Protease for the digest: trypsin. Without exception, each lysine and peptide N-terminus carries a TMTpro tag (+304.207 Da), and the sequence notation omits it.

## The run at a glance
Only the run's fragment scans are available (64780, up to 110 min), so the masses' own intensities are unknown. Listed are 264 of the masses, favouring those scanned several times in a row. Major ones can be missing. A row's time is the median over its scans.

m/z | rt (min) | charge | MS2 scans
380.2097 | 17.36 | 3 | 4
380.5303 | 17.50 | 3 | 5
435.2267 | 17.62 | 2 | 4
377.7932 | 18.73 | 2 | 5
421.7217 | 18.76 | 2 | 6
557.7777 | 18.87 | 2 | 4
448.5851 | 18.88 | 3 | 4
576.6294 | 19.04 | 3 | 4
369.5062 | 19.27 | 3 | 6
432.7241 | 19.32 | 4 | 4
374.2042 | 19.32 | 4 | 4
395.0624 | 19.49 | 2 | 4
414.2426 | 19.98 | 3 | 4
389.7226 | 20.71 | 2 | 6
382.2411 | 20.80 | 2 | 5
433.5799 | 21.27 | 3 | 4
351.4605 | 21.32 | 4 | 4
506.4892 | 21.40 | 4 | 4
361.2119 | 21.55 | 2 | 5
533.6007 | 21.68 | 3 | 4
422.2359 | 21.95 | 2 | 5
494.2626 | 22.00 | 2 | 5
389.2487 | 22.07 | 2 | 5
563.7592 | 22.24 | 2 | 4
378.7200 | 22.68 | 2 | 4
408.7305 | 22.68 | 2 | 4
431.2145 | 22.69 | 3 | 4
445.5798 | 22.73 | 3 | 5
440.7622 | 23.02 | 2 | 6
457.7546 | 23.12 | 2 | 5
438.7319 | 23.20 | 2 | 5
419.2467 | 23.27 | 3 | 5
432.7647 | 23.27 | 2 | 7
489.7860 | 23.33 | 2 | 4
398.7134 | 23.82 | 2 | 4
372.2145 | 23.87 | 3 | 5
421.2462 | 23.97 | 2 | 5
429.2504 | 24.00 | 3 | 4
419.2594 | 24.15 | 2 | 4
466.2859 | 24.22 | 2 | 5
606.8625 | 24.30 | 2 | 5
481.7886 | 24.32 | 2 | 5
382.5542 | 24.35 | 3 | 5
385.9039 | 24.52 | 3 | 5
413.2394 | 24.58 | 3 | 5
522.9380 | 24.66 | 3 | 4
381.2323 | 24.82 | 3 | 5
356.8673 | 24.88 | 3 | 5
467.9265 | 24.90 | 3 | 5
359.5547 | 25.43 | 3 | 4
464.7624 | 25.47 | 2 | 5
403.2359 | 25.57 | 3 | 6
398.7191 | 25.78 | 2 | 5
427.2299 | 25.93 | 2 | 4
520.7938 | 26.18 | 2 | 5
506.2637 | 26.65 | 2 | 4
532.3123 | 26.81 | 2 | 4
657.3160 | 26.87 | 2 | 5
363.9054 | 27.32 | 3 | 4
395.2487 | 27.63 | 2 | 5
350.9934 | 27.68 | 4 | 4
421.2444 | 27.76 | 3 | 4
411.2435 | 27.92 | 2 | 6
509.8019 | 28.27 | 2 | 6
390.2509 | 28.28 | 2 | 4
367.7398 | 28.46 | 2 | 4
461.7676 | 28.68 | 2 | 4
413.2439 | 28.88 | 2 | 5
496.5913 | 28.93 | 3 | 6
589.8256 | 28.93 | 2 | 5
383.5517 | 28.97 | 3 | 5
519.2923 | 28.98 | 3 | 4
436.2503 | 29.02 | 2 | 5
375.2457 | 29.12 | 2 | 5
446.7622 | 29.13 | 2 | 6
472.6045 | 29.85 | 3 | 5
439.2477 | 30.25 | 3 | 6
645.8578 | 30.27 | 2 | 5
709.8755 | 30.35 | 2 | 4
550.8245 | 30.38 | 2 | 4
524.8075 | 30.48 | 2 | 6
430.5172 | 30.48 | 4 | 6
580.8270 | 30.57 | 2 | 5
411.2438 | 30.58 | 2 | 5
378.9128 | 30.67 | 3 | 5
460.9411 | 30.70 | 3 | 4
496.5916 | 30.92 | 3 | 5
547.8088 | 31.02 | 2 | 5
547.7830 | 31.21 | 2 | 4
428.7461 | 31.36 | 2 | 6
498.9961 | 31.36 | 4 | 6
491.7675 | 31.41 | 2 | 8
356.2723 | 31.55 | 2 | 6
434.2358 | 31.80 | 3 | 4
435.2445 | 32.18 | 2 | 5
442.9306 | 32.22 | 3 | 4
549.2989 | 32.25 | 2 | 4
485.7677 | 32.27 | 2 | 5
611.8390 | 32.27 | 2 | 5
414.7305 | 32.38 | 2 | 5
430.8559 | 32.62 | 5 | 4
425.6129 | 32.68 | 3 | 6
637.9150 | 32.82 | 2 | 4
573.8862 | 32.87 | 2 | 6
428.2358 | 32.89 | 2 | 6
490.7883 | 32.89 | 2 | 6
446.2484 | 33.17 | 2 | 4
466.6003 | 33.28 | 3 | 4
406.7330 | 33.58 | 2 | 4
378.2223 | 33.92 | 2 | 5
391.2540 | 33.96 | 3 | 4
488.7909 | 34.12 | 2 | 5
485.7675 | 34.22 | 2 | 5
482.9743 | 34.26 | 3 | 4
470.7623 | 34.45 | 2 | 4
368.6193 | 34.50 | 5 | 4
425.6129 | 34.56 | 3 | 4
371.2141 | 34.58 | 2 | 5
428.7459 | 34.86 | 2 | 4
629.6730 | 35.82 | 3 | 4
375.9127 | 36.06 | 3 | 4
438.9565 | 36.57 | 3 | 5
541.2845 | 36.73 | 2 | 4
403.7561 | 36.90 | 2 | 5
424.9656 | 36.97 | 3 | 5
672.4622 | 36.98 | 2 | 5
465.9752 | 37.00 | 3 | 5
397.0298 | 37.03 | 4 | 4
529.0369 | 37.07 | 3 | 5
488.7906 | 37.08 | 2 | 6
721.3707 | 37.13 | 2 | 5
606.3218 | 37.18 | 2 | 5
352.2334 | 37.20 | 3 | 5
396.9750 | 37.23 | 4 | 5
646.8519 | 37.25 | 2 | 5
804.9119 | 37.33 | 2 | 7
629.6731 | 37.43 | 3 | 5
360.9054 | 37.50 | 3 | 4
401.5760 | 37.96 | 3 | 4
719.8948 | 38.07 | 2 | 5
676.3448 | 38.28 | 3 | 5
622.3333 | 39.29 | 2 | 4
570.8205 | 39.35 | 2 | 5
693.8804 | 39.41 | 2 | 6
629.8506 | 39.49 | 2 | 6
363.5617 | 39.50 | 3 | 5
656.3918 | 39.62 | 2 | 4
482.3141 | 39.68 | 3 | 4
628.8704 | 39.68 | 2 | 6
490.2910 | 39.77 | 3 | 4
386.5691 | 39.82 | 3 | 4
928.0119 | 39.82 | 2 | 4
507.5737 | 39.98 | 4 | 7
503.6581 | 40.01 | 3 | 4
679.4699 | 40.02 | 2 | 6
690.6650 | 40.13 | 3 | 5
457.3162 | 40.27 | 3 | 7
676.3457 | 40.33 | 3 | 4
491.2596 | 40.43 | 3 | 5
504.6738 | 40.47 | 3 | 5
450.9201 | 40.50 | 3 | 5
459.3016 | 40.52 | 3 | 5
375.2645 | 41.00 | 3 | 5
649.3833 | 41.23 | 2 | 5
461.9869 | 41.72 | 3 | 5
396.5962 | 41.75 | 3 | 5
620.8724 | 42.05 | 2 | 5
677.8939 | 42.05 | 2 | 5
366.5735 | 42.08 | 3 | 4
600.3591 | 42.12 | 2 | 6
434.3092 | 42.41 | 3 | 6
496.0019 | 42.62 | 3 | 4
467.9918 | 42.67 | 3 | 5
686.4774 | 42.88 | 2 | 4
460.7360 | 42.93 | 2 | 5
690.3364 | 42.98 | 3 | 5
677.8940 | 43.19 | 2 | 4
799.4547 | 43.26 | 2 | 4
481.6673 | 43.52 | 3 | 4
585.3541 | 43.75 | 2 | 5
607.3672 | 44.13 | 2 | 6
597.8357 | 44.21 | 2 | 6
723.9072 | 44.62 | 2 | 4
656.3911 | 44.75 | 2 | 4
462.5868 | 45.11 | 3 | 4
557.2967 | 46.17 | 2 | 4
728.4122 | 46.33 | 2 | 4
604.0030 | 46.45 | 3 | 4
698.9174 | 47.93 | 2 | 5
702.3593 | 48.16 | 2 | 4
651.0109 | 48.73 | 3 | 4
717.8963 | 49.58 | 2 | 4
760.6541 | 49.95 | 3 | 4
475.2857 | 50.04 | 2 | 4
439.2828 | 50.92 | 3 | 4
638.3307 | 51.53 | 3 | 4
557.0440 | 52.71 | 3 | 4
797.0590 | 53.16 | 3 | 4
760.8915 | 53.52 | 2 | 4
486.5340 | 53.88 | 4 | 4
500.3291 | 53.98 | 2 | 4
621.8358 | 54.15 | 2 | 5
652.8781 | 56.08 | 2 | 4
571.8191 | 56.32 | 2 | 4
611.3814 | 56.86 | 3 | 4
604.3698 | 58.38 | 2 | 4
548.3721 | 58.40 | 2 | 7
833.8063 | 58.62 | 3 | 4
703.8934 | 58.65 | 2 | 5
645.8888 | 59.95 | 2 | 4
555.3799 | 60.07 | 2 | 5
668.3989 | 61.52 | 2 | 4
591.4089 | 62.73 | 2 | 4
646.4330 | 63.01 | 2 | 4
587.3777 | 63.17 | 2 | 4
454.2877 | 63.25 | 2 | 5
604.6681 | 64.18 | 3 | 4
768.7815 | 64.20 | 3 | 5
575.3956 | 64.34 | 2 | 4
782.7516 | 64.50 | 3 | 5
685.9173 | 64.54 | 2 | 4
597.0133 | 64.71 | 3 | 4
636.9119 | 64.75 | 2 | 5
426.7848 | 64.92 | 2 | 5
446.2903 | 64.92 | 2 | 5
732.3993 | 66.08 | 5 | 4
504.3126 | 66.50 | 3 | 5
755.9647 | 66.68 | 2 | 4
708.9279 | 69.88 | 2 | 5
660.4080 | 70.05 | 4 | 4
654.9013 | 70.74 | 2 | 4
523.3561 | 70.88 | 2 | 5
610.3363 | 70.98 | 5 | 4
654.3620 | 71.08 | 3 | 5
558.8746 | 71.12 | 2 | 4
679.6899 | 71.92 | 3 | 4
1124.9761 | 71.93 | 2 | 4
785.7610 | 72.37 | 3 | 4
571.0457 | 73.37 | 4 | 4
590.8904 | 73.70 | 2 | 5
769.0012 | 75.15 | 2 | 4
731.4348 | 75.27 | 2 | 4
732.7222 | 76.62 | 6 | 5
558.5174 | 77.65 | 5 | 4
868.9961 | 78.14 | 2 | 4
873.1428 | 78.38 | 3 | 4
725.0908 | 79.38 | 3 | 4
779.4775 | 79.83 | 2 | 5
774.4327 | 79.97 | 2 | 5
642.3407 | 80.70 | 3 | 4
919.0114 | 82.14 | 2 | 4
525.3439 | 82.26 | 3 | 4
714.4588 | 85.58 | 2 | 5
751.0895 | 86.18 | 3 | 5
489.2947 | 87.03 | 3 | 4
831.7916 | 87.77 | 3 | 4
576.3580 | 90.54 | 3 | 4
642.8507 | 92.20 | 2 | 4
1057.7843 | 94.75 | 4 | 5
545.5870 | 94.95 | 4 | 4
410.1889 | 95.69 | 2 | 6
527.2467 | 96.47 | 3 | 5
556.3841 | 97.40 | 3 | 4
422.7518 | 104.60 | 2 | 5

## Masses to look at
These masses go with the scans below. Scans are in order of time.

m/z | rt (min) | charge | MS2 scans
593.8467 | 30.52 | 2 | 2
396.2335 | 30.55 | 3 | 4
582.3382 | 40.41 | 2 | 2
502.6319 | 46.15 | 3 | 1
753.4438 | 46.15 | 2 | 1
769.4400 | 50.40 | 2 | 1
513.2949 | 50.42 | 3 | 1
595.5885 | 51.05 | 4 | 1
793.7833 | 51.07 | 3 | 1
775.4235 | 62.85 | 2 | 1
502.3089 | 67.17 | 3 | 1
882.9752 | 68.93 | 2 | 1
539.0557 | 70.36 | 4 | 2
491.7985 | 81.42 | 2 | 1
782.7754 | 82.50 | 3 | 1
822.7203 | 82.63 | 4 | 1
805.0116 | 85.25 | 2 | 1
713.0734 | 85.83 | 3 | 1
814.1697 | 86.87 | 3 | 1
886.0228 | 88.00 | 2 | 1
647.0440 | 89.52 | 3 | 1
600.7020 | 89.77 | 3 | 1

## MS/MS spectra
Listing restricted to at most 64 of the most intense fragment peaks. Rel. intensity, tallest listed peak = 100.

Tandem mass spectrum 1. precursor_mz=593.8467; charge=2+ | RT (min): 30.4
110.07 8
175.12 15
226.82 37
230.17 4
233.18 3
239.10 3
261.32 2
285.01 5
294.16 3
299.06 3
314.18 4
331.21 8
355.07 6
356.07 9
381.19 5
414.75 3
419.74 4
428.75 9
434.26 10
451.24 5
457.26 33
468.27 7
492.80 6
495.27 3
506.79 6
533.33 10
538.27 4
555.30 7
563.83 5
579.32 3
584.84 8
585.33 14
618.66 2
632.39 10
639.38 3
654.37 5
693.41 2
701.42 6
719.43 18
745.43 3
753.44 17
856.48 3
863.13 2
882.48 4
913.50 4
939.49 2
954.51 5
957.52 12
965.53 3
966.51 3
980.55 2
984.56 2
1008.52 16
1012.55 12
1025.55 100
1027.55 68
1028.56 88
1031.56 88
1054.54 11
Leading candidate: EVVSHGVR [0.99]
Assignments: imm. H 110.07, y1 175.12, internal HGV 294.16, y3-NH3 314.18, y3 331.21, internal VSHG 381.19, b5-H2O++ 419.74, b5++ 428.75, b1 434.26, y4-NH3 451.24, b6++ 457.26, y4 468.27, b7++ 506.79, b2 533.33, y5-NH3 538.27, y5 555.30, precursor-H2O++ 584.84, precursor-NH3++ 585.33, b3 632.39, y6 654.37, b4-H2O 701.42, b4 719.43, y7 753.44, b6 913.50

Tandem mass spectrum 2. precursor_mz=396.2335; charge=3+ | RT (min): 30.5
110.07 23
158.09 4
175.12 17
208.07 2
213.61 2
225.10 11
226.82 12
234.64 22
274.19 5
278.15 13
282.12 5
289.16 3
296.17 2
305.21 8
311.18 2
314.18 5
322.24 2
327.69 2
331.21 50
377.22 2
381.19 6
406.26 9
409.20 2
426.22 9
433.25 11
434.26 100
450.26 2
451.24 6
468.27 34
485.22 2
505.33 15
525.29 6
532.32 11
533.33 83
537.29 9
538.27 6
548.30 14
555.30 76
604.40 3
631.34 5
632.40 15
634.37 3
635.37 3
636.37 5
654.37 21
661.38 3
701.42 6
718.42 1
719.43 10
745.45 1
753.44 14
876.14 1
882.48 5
The same neutral mass as scan 1, at another charge and at about the same time. Shared peaks include that scan's b3, b4, y1, y3, y4, y5, y6 and y7.
Leading candidate: EVVSHGVR [0.99]
Assignments: imm. H 110.07, y1-NH3 158.09, y1 175.12, internal SH 225.10, y4++ 234.64, y2 274.19, y5++ 278.15, internal SHG 282.12, whole tag 305.21, y3-NH3 314.18, y6++ 327.69, y3 331.21, y7++ 377.22, internal VSHG 381.19, a1 406.26, b1 434.26, y4-H2O 450.26, y4-NH3 451.24, y4 468.27, a2 505.33, b2 533.33, y5-H2O 537.29, y5-NH3 538.27, y5 555.30, a3 604.40, b3 632.40, y6 654.37, b4-H2O 701.42, b4 719.43, y7 753.44

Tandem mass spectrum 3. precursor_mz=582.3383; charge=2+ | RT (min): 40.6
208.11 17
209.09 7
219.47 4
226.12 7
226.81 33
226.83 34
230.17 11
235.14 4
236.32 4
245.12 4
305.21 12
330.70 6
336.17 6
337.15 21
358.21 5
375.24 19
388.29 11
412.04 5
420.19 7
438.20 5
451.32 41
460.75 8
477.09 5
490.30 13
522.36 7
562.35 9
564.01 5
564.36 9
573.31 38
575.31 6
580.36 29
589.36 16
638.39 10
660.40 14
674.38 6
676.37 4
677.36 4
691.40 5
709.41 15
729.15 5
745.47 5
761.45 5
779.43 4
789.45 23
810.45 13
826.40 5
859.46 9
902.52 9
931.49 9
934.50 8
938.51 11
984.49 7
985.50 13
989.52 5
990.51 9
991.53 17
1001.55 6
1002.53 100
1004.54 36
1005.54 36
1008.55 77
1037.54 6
Leading candidate: GQVAELSR [0.90]
Assignments: y2-NH3 245.12, whole tag 305.21, y3-NH3 358.21, y3 375.24, b2 490.30, y5 575.31, b3 589.36, b4 660.40, y6 674.38, a5 761.45, b5 789.45, b6 902.52

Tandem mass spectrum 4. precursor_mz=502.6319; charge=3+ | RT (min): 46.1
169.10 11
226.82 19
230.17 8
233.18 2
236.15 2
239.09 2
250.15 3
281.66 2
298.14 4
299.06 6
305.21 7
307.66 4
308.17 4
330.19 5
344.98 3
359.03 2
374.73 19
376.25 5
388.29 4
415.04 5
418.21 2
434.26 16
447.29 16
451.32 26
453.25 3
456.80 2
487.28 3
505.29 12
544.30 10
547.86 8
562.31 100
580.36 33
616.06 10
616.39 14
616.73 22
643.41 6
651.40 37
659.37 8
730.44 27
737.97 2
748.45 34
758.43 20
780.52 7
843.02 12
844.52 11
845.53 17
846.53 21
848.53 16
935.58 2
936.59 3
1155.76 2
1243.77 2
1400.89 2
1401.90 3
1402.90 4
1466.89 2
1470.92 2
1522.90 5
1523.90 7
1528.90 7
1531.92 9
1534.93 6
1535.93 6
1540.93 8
Leading candidate: EAGPVPAEK [0.99]
Assignments: internal PA 169.10, internal PAE 298.14, whole tag 305.21, y4++ 374.73, b1 434.26, y1 451.32, b2-H2O 487.28, b2 505.29, b3-H2O 544.30, b3 562.31, y2 580.36, y3 651.40, b4 659.37, y4-H2O 730.44, y4 748.45, b5 758.43

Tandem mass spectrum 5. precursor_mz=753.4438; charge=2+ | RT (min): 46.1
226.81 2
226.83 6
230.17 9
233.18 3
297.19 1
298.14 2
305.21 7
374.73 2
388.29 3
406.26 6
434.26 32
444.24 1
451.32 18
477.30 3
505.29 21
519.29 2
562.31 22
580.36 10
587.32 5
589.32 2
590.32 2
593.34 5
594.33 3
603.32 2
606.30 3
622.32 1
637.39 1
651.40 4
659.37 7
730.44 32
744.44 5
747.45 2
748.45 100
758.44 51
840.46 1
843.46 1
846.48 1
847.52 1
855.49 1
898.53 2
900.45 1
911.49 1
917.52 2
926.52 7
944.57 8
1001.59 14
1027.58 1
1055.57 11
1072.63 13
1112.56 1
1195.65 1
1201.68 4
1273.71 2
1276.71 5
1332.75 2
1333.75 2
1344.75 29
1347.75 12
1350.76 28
Same neutral mass as scan 4, in a different charge state and at about the same time. The peaks in common include scan 4's b3, b4, b5, y1, y2, y3, y4 and y4++.
Leading candidate: EAGPVPAEK [0.99]
Assignments: internal PAE 298.14, whole tag 305.21, y4++ 374.73, a1 406.26, b1 434.26, y1 451.32, a2 477.30, b2 505.29, b3 562.31, y2 580.36, y3 651.40, b4 659.37, y4-H2O 730.44, precursor-H2O++ 744.44, y4 748.45, b5 758.44, y5 847.52, b6 855.49, a7 898.53, b7 926.52, y6 944.57, y7 1001.59, a8 1027.58, b8 1055.57, y8 1072.63

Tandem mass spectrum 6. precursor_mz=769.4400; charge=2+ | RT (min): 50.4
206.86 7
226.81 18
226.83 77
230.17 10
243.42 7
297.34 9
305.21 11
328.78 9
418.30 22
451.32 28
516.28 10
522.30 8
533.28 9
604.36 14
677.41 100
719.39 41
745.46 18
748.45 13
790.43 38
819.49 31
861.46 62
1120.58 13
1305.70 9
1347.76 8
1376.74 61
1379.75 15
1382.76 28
Leading candidate: LGQ[+0.9840]DAAPEK [0.98]
Assignments: whole tag 305.21, b1 418.30, y1 451.32, b3 604.36, y3 677.41, b4 719.39, y4 748.45, b5 790.43, y5 819.49, b6 861.46, y8 1120.58

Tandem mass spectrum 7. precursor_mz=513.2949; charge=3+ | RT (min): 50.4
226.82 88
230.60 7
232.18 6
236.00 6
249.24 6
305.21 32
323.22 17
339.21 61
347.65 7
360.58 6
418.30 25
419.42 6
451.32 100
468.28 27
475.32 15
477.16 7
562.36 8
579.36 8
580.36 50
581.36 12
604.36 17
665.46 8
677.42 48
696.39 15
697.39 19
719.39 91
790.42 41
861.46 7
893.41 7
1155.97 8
Same neutral mass as scan 6, in a different charge state and at about the same time. Shared peaks include that scan's b1, b3, b4, b5, b6, y1 and y3.
Leading candidate: LGQ[+0.9840]DAAPEK [0.99]
Assignments: whole tag 305.21, y3++ 339.21, b1 418.30, y1 451.32, b2 475.32, y2-H2O 562.36, y2 580.36, b3 604.36, y3 677.42, b4 719.39, b5 790.42, b6 861.46

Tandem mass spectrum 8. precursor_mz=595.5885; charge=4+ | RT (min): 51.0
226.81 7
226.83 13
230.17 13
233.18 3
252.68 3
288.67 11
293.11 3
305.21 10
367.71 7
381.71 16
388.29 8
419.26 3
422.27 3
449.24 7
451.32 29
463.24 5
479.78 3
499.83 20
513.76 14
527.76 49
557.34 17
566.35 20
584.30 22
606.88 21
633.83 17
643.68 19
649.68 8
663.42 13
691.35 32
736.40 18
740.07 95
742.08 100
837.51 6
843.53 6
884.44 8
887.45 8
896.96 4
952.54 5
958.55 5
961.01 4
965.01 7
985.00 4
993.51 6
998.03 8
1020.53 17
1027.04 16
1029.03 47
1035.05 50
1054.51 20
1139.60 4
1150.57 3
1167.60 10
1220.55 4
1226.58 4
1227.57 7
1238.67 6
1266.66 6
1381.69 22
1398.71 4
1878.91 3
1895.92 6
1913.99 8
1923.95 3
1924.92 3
Leading candidate: RDGEYEIVDKDK [0.99]
Assignments: b2++ 288.67, whole tag 305.21, b4++ 381.71, y1 451.32, b5++ 463.24, y3++ 499.83, b6++ 527.76, y4++ 557.34, y2 566.35, b7++ 584.30, y5++ 606.88, b8++ 633.83, b11+++ 643.68, y6++ 663.42, b9++ 691.35, b11++ 965.01, b6 1054.51, a7 1139.60, b7-NH3 1150.57, b7 1167.60, a8 1238.67, b8 1266.66, b9 1381.69

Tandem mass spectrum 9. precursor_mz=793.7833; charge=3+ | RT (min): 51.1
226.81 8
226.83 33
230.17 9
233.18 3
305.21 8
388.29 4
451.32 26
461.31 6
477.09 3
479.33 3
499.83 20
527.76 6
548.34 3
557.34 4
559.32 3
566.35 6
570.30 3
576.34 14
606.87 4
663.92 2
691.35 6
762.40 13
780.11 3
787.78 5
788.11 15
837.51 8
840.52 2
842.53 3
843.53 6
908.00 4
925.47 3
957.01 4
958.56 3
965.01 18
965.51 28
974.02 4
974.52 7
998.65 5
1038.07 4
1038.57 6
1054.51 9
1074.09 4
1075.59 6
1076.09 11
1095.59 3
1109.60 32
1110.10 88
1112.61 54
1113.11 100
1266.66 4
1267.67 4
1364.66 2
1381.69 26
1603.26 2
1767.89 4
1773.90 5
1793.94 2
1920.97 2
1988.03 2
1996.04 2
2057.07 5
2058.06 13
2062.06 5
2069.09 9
Same neutral mass as scan 8, in a different charge state and at about the same time. Shared peaks include scan 8's b9, b9++, b11++, y1, y2, y3++, y4++ and y5++.
Leading candidate: RDGEYEIVDKDK [0.99]
Assignments: whole tag 305.21, y1 451.32, b1 461.31, y3++ 499.83, b6++ 527.76, y2-H2O 548.34, y4++ 557.34, b2-NH3 559.32, y2 566.35, b2 576.34, y5++ 606.87, b9++ 691.35, b4 762.40, precursor-H2O+++ 787.78, precursor-NH3+++ 788.11, b5 925.47, b11++ 965.01, b11++ isotope 965.51, y3 998.65, b6 1054.51, b8 1266.66, b8 isotope 1267.67, b9-NH3 1364.66, b9 1381.69

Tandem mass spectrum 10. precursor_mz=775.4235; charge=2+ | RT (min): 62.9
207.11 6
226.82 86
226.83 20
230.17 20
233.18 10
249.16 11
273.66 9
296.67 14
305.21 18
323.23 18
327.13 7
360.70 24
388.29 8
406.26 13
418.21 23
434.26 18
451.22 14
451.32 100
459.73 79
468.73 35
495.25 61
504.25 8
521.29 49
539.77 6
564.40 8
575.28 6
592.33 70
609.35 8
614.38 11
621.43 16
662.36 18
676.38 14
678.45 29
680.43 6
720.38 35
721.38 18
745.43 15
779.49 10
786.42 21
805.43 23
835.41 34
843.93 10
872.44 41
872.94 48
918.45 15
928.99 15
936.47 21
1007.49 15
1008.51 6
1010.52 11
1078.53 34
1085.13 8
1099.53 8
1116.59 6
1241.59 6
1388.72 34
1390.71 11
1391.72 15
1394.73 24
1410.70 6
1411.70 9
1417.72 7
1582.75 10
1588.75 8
Leading candidate: ELEEMYK [0.99]
Assignments: whole tag 305.21, a1 406.26, b1 434.26, y1 451.32, y2 614.38, b3 676.38, y3 745.43, b4 805.43, b5-H2O 918.45, b5 936.47, b6 1099.53, y6 1116.59

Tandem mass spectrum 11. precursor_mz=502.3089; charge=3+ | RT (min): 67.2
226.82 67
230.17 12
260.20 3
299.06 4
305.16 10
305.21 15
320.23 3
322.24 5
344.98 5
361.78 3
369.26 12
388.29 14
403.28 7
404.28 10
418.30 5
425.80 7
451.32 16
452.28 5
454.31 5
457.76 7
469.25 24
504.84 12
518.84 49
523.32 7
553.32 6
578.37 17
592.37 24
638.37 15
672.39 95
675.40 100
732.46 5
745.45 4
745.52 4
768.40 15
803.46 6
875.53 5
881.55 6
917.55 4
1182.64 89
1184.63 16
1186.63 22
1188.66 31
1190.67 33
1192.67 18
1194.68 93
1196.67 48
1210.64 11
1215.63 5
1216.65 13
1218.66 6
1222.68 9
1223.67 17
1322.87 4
Leading candidate: KIGEFFR [0.60]
Assignments: y2-NH3 305.16, whole tag 305.21, b1++ 369.26, b2++ 425.80, b3++ 454.31, y3 469.25, b4++ 518.84, b5++ 592.37, y6 768.40

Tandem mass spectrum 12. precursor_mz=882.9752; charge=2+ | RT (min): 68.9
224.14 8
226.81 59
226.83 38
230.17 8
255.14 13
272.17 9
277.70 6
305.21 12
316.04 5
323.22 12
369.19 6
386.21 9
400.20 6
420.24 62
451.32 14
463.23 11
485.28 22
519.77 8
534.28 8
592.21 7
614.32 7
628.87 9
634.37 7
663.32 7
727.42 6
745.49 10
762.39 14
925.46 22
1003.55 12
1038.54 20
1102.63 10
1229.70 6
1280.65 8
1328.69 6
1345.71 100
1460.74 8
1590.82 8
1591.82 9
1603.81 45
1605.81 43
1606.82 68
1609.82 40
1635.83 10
Leading candidate: DNEVYLIEVNPR [0.99]
Assignments: y2-NH3 255.14, y2 272.17, whole tag 305.21, y3-NH3 369.19, y3 386.21, b1 420.24, y4 485.28, b2 534.28, y5 614.32, b3 663.32, b4 762.39, b5 925.46, y8 1003.55, b6 1038.54, y9 1102.63, y11-NH3 1328.69, y11 1345.71, b11 1590.82, b11 isotope 1591.82

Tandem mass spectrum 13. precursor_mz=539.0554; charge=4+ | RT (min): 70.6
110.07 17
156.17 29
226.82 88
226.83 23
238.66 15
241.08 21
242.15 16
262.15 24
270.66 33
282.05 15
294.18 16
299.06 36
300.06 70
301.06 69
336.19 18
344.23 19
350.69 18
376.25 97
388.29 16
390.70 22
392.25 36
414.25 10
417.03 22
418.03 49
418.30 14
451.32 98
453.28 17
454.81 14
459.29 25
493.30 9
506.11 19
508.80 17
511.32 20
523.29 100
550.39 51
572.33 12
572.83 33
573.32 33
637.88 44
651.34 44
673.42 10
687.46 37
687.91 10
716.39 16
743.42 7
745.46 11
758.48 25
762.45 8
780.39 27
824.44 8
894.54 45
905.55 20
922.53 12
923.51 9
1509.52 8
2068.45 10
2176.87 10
Leading candidate: AM[+15.9949]QEVLQQFAHVK [0.99]
Assignments: imm. H 110.07, internal LQ 242.15, y3++ 344.23, b1 376.25, y1 451.32, y5++ 453.28, b2-CH4SO 459.29, y6-NH3++ 508.80, b2 523.29, y2 550.39, y7-NH3++ 572.83, y7-NH3++ isotope 573.32, y8++ 637.88, b3 651.34, b4-CH4SO 716.39, y10-NH3++ 743.42, y4 758.48, b4 780.39, y5 905.55

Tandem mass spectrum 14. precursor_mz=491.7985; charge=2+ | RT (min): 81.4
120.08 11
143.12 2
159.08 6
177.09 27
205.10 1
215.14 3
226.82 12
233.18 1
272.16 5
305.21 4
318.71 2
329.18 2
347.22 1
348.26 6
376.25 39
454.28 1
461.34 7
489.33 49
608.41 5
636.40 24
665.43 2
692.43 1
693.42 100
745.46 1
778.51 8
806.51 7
Leading candidate: AIFGITG [0.80]
Assignments: imm. F 120.08, y2-H2O 159.08, y2 177.09, internal FG 205.10, internal IT 215.14, y3-H2O 272.16, whole tag 305.21, y4-H2O 329.18, a1 348.26, b1 376.25, a2 461.34, b2 489.33, a3 608.41, b3 636.40, a4 665.43, b4 693.42, a5 778.51, b5 806.51

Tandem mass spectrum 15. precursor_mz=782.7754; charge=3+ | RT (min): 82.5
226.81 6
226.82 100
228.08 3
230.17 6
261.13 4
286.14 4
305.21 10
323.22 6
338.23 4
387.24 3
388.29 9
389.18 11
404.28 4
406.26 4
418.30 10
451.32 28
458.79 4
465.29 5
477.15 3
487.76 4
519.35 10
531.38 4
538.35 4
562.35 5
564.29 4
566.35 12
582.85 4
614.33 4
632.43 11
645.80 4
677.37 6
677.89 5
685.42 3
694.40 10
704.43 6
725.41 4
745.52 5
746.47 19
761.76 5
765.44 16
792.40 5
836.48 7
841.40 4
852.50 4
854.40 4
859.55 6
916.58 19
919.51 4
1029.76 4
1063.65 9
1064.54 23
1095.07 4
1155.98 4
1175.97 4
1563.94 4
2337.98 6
Leading candidate: TLLNLGFTSGTTAAQDK [0.99]
Assignments: whole tag 305.21, b1 406.26, y1 451.32, b2 519.35, y2 566.35, b3 632.43, y3-NH3 677.37, y3 694.40, b4 746.47, y4 765.44, y5 836.48, b5 859.55, b6 916.58, y6-H2O 919.51, b7 1063.65

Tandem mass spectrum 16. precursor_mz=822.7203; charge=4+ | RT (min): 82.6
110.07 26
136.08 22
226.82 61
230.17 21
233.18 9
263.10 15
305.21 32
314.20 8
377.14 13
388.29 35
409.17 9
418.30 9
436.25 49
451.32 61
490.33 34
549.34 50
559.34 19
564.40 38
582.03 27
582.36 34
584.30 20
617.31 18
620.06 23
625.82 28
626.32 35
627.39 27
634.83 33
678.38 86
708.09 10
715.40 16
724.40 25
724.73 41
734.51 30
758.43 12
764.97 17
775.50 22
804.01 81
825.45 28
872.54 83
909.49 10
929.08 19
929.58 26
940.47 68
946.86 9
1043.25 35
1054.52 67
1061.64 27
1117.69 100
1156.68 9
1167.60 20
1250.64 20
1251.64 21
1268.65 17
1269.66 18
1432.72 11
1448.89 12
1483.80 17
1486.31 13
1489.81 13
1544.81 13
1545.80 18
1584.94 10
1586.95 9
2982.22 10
Leading candidate: MIEFDNLTYLHGKPQGTGLLK [0.99]
Assignments: imm. H 110.07, imm. Y 136.08, internal FD 263.10, whole tag 305.21, internal FDN 377.14, b1 436.25, y1 451.32, internal GK 490.33, b2 549.34, y8++ 559.34, y2 564.40, y11+++ 582.03, y11+++ isotope 582.36, internal HGK 627.39, b3 678.38, b13+++ 724.40, b13+++ isotope 724.73, y4 734.51, y9++ 775.50, y10++ 804.01, b4 825.45, y11++ 872.54, y12++ 929.08, y12++ isotope 929.58, b5 940.47, b6 1054.52, y8 1117.69, b7 1167.60, b8-H2O 1250.64, b8-H2O isotope 1251.64, b8 1268.65, b8 isotope 1269.66

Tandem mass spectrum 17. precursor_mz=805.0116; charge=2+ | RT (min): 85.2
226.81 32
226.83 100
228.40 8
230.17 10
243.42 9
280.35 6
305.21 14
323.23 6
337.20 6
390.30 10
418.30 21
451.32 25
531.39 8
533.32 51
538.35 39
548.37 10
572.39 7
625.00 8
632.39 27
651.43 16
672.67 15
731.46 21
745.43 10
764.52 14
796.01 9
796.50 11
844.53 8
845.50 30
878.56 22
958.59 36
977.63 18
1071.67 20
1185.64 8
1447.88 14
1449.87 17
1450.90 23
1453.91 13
Leading candidate: LDVVNLISK [0.99]
Assignments: whole tag 305.21, a1 390.30, b1 418.30, y1 451.32, b2 533.32, y2 538.35, b3 632.39, y3 651.43, b4 731.46, y4 764.52, precursor-H2O++ 796.01, precursor-NH3++ 796.50, b5 845.50, y5 878.56, b6 958.59, y6 977.63, b7 1071.67

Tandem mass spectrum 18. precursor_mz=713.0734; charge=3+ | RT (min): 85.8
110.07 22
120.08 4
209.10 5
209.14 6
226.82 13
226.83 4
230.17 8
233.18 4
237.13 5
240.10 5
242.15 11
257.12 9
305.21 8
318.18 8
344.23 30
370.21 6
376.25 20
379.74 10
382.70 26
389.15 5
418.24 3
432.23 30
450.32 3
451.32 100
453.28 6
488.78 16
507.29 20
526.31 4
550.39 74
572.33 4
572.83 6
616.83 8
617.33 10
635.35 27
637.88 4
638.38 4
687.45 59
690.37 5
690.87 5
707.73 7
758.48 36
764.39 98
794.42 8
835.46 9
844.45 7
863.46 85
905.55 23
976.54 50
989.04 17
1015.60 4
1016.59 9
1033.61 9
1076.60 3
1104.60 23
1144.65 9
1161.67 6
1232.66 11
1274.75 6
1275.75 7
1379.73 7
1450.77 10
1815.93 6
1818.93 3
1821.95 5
Relative to scan 13, the neutral mass is about 15.99 Da lighter. The peaks in common include that scan's b1, y1, y2, y3++, y4, y5, y5++ and y8++. Shifted by that mass: that scan's b2 to 507.29, b3 to 635.35, b4 to 764.39.
Leading candidate: AMQEVLQQFAHVK [0.99]
Assignments: imm. H 110.07, imm. F 120.08, internal AH 209.10, internal HV-CO 209.14, internal HV 237.13, internal LQ 242.15, internal QQ 257.12, whole tag 305.21, y3++ 344.23, internal LQQ 370.21, b1 376.25, y4++ 379.74, internal MQE 389.15, y1 451.32, y5++ 453.28, b2 507.29, y2 550.39, y7-NH3++ 572.83, b3-H2O 617.33, b3 635.35, y8++ 637.88, y8++ isotope 638.38, y3 687.45, y4 758.48, b4 764.39, b11++ 794.42, a5 835.46, b5 863.46, y5 905.55, b6 976.54, y6-NH3 1016.59, y6 1033.61, a7 1076.60, b7 1104.60, y7-NH3 1144.65, y7 1161.67, b8 1232.66, y8 1274.75, y8 isotope 1275.75, b9 1379.73, b10 1450.77

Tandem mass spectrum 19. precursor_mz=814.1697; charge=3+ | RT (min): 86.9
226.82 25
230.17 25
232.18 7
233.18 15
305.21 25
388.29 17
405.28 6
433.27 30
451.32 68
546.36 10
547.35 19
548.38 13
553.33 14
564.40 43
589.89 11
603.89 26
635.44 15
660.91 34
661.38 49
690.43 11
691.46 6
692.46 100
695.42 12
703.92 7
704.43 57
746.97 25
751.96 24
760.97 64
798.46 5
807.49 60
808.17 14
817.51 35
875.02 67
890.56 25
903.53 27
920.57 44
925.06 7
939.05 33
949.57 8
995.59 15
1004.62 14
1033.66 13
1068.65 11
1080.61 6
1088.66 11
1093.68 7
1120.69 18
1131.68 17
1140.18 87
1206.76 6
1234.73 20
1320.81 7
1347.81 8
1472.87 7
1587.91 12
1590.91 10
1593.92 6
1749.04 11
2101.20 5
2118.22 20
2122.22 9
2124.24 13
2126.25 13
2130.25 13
Leading candidate: QLDKLNSLLDGALK [0.99]
Assignments: whole tag 305.21, a1 405.28, b1 433.27, y1 451.32, b2 546.36, b4++ 547.35, y2 564.40, b5++ 603.89, y3 635.44, b6++ 660.91, b3 661.38, y4 692.46, b7-H2O++ 695.42, b7++ 704.43, b8-H2O++ 751.96, b8++ 760.97, y5 807.49, precursor-H2O+++ 808.17, b9++ 817.51, b10++ 875.02, y11++ 890.56, b11++ 903.53, y6 920.57, b12++ 939.05, b13++ 995.59, y13++ 1004.62, y7 1033.66, b4 1093.68, y8 1120.69, b5 1206.76, y9 1234.73, b6 1320.81, y10 1347.81, b10 1749.04

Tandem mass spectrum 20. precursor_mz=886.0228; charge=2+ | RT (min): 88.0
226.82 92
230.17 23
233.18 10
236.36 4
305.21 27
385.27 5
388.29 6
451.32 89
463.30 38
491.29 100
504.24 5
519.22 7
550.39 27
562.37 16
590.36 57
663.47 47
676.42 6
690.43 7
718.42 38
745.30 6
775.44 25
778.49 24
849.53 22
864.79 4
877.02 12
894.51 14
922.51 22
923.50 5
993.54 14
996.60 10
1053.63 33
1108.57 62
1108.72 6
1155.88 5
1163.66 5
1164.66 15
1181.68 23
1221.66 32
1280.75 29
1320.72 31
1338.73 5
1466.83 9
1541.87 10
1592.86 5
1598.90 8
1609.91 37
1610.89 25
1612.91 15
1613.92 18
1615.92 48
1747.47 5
Leading candidate: WVQGFADLVK [0.99]
Assignments: whole tag 305.21, y1 451.32, a1 463.30, b1 491.29, y2 550.39, a2 562.37, b2 590.36, y3 663.47, a3 690.43, b3 718.42, b4 775.44, y4 778.49, y5 849.53, precursor-H2O++ 877.02, a5 894.51, b5 922.51, b6 993.54, y6 996.60, y7 1053.63, b7 1108.57, y8-H2O 1163.66, y8-NH3 1164.66, y8 1181.68, b8 1221.66, y9 1280.75, b9 1320.72

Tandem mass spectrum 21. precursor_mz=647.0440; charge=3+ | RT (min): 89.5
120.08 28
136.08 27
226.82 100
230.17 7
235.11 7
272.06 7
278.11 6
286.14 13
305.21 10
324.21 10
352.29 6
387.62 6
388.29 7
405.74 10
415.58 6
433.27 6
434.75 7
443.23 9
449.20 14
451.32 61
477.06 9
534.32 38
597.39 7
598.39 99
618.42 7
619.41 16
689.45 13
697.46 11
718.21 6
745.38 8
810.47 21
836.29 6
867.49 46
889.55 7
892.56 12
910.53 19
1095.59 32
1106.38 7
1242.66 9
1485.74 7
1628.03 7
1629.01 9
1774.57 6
Leading candidate: TQLYGLDFVFK [0.99]
Assignments: imm. F 120.08, imm. Y 136.08, internal GLD 286.14, whole tag 305.21, internal YGLD 449.20, y1 451.32, b2 534.32, y2 598.39, a3 619.41, y3 697.46, b4 810.47, b5 867.49, b7 1095.59, b8 1242.66

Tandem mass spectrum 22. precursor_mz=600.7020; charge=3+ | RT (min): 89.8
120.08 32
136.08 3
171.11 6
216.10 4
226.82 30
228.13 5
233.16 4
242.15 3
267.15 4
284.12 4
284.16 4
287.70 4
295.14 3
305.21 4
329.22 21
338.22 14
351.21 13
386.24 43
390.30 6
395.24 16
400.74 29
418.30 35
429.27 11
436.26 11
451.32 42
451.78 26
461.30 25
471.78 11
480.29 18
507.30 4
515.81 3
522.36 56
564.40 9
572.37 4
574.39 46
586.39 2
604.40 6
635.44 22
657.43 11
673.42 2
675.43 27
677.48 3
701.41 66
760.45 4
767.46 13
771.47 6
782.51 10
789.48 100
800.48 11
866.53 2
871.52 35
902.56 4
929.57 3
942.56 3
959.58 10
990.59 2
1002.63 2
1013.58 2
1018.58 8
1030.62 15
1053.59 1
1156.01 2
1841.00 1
Leading candidate: LPGEVAFFIAK [0.99]
Assignments: imm. F 120.08, internal PGE 284.12, whole tag 305.21, a1 390.30, b1 418.30, y1 451.32, y2 522.36, b3 572.37, y3 635.44, a4 673.42, b4 701.41, y4 782.51, b5 800.48, b6 871.52, y5 929.57, a7 990.59, b7 1018.58

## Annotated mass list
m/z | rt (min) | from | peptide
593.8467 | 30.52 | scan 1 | EVVSHGVR
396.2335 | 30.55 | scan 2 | EVVSHGVR
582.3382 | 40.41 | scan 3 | GQVAELSR
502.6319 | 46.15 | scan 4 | EAGPVPAEK
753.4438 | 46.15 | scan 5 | EAGPVPAEK
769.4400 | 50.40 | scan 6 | LGQ[+0.9840]DAAPEK
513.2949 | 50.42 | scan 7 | LGQ[+0.9840]DAAPEK
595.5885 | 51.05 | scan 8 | RDGEYEIVDKDK
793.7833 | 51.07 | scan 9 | RDGEYEIVDKDK
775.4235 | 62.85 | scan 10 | ELEEMYK
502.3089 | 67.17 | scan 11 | KIGEFFR (uncertain)
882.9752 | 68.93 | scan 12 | DNEVYLIEVNPR
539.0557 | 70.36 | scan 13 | AM[+15.9949]QEVLQQFAHVK
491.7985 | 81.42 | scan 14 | AIFGITG (uncertain)
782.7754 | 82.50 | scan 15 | TLLNLGFTSGTTAAQDK
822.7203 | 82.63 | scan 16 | MIEFDNLTYLHGKPQGTGLLK
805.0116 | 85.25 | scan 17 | LDVVNLISK
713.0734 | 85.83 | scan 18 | AMQEVLQQFAHVK
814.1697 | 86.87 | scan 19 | QLDKLNSLLDGALK
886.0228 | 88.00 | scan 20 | WVQGFADLVK
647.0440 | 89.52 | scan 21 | TQLYGLDFVFK
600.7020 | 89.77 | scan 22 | LPGEVAFFIAK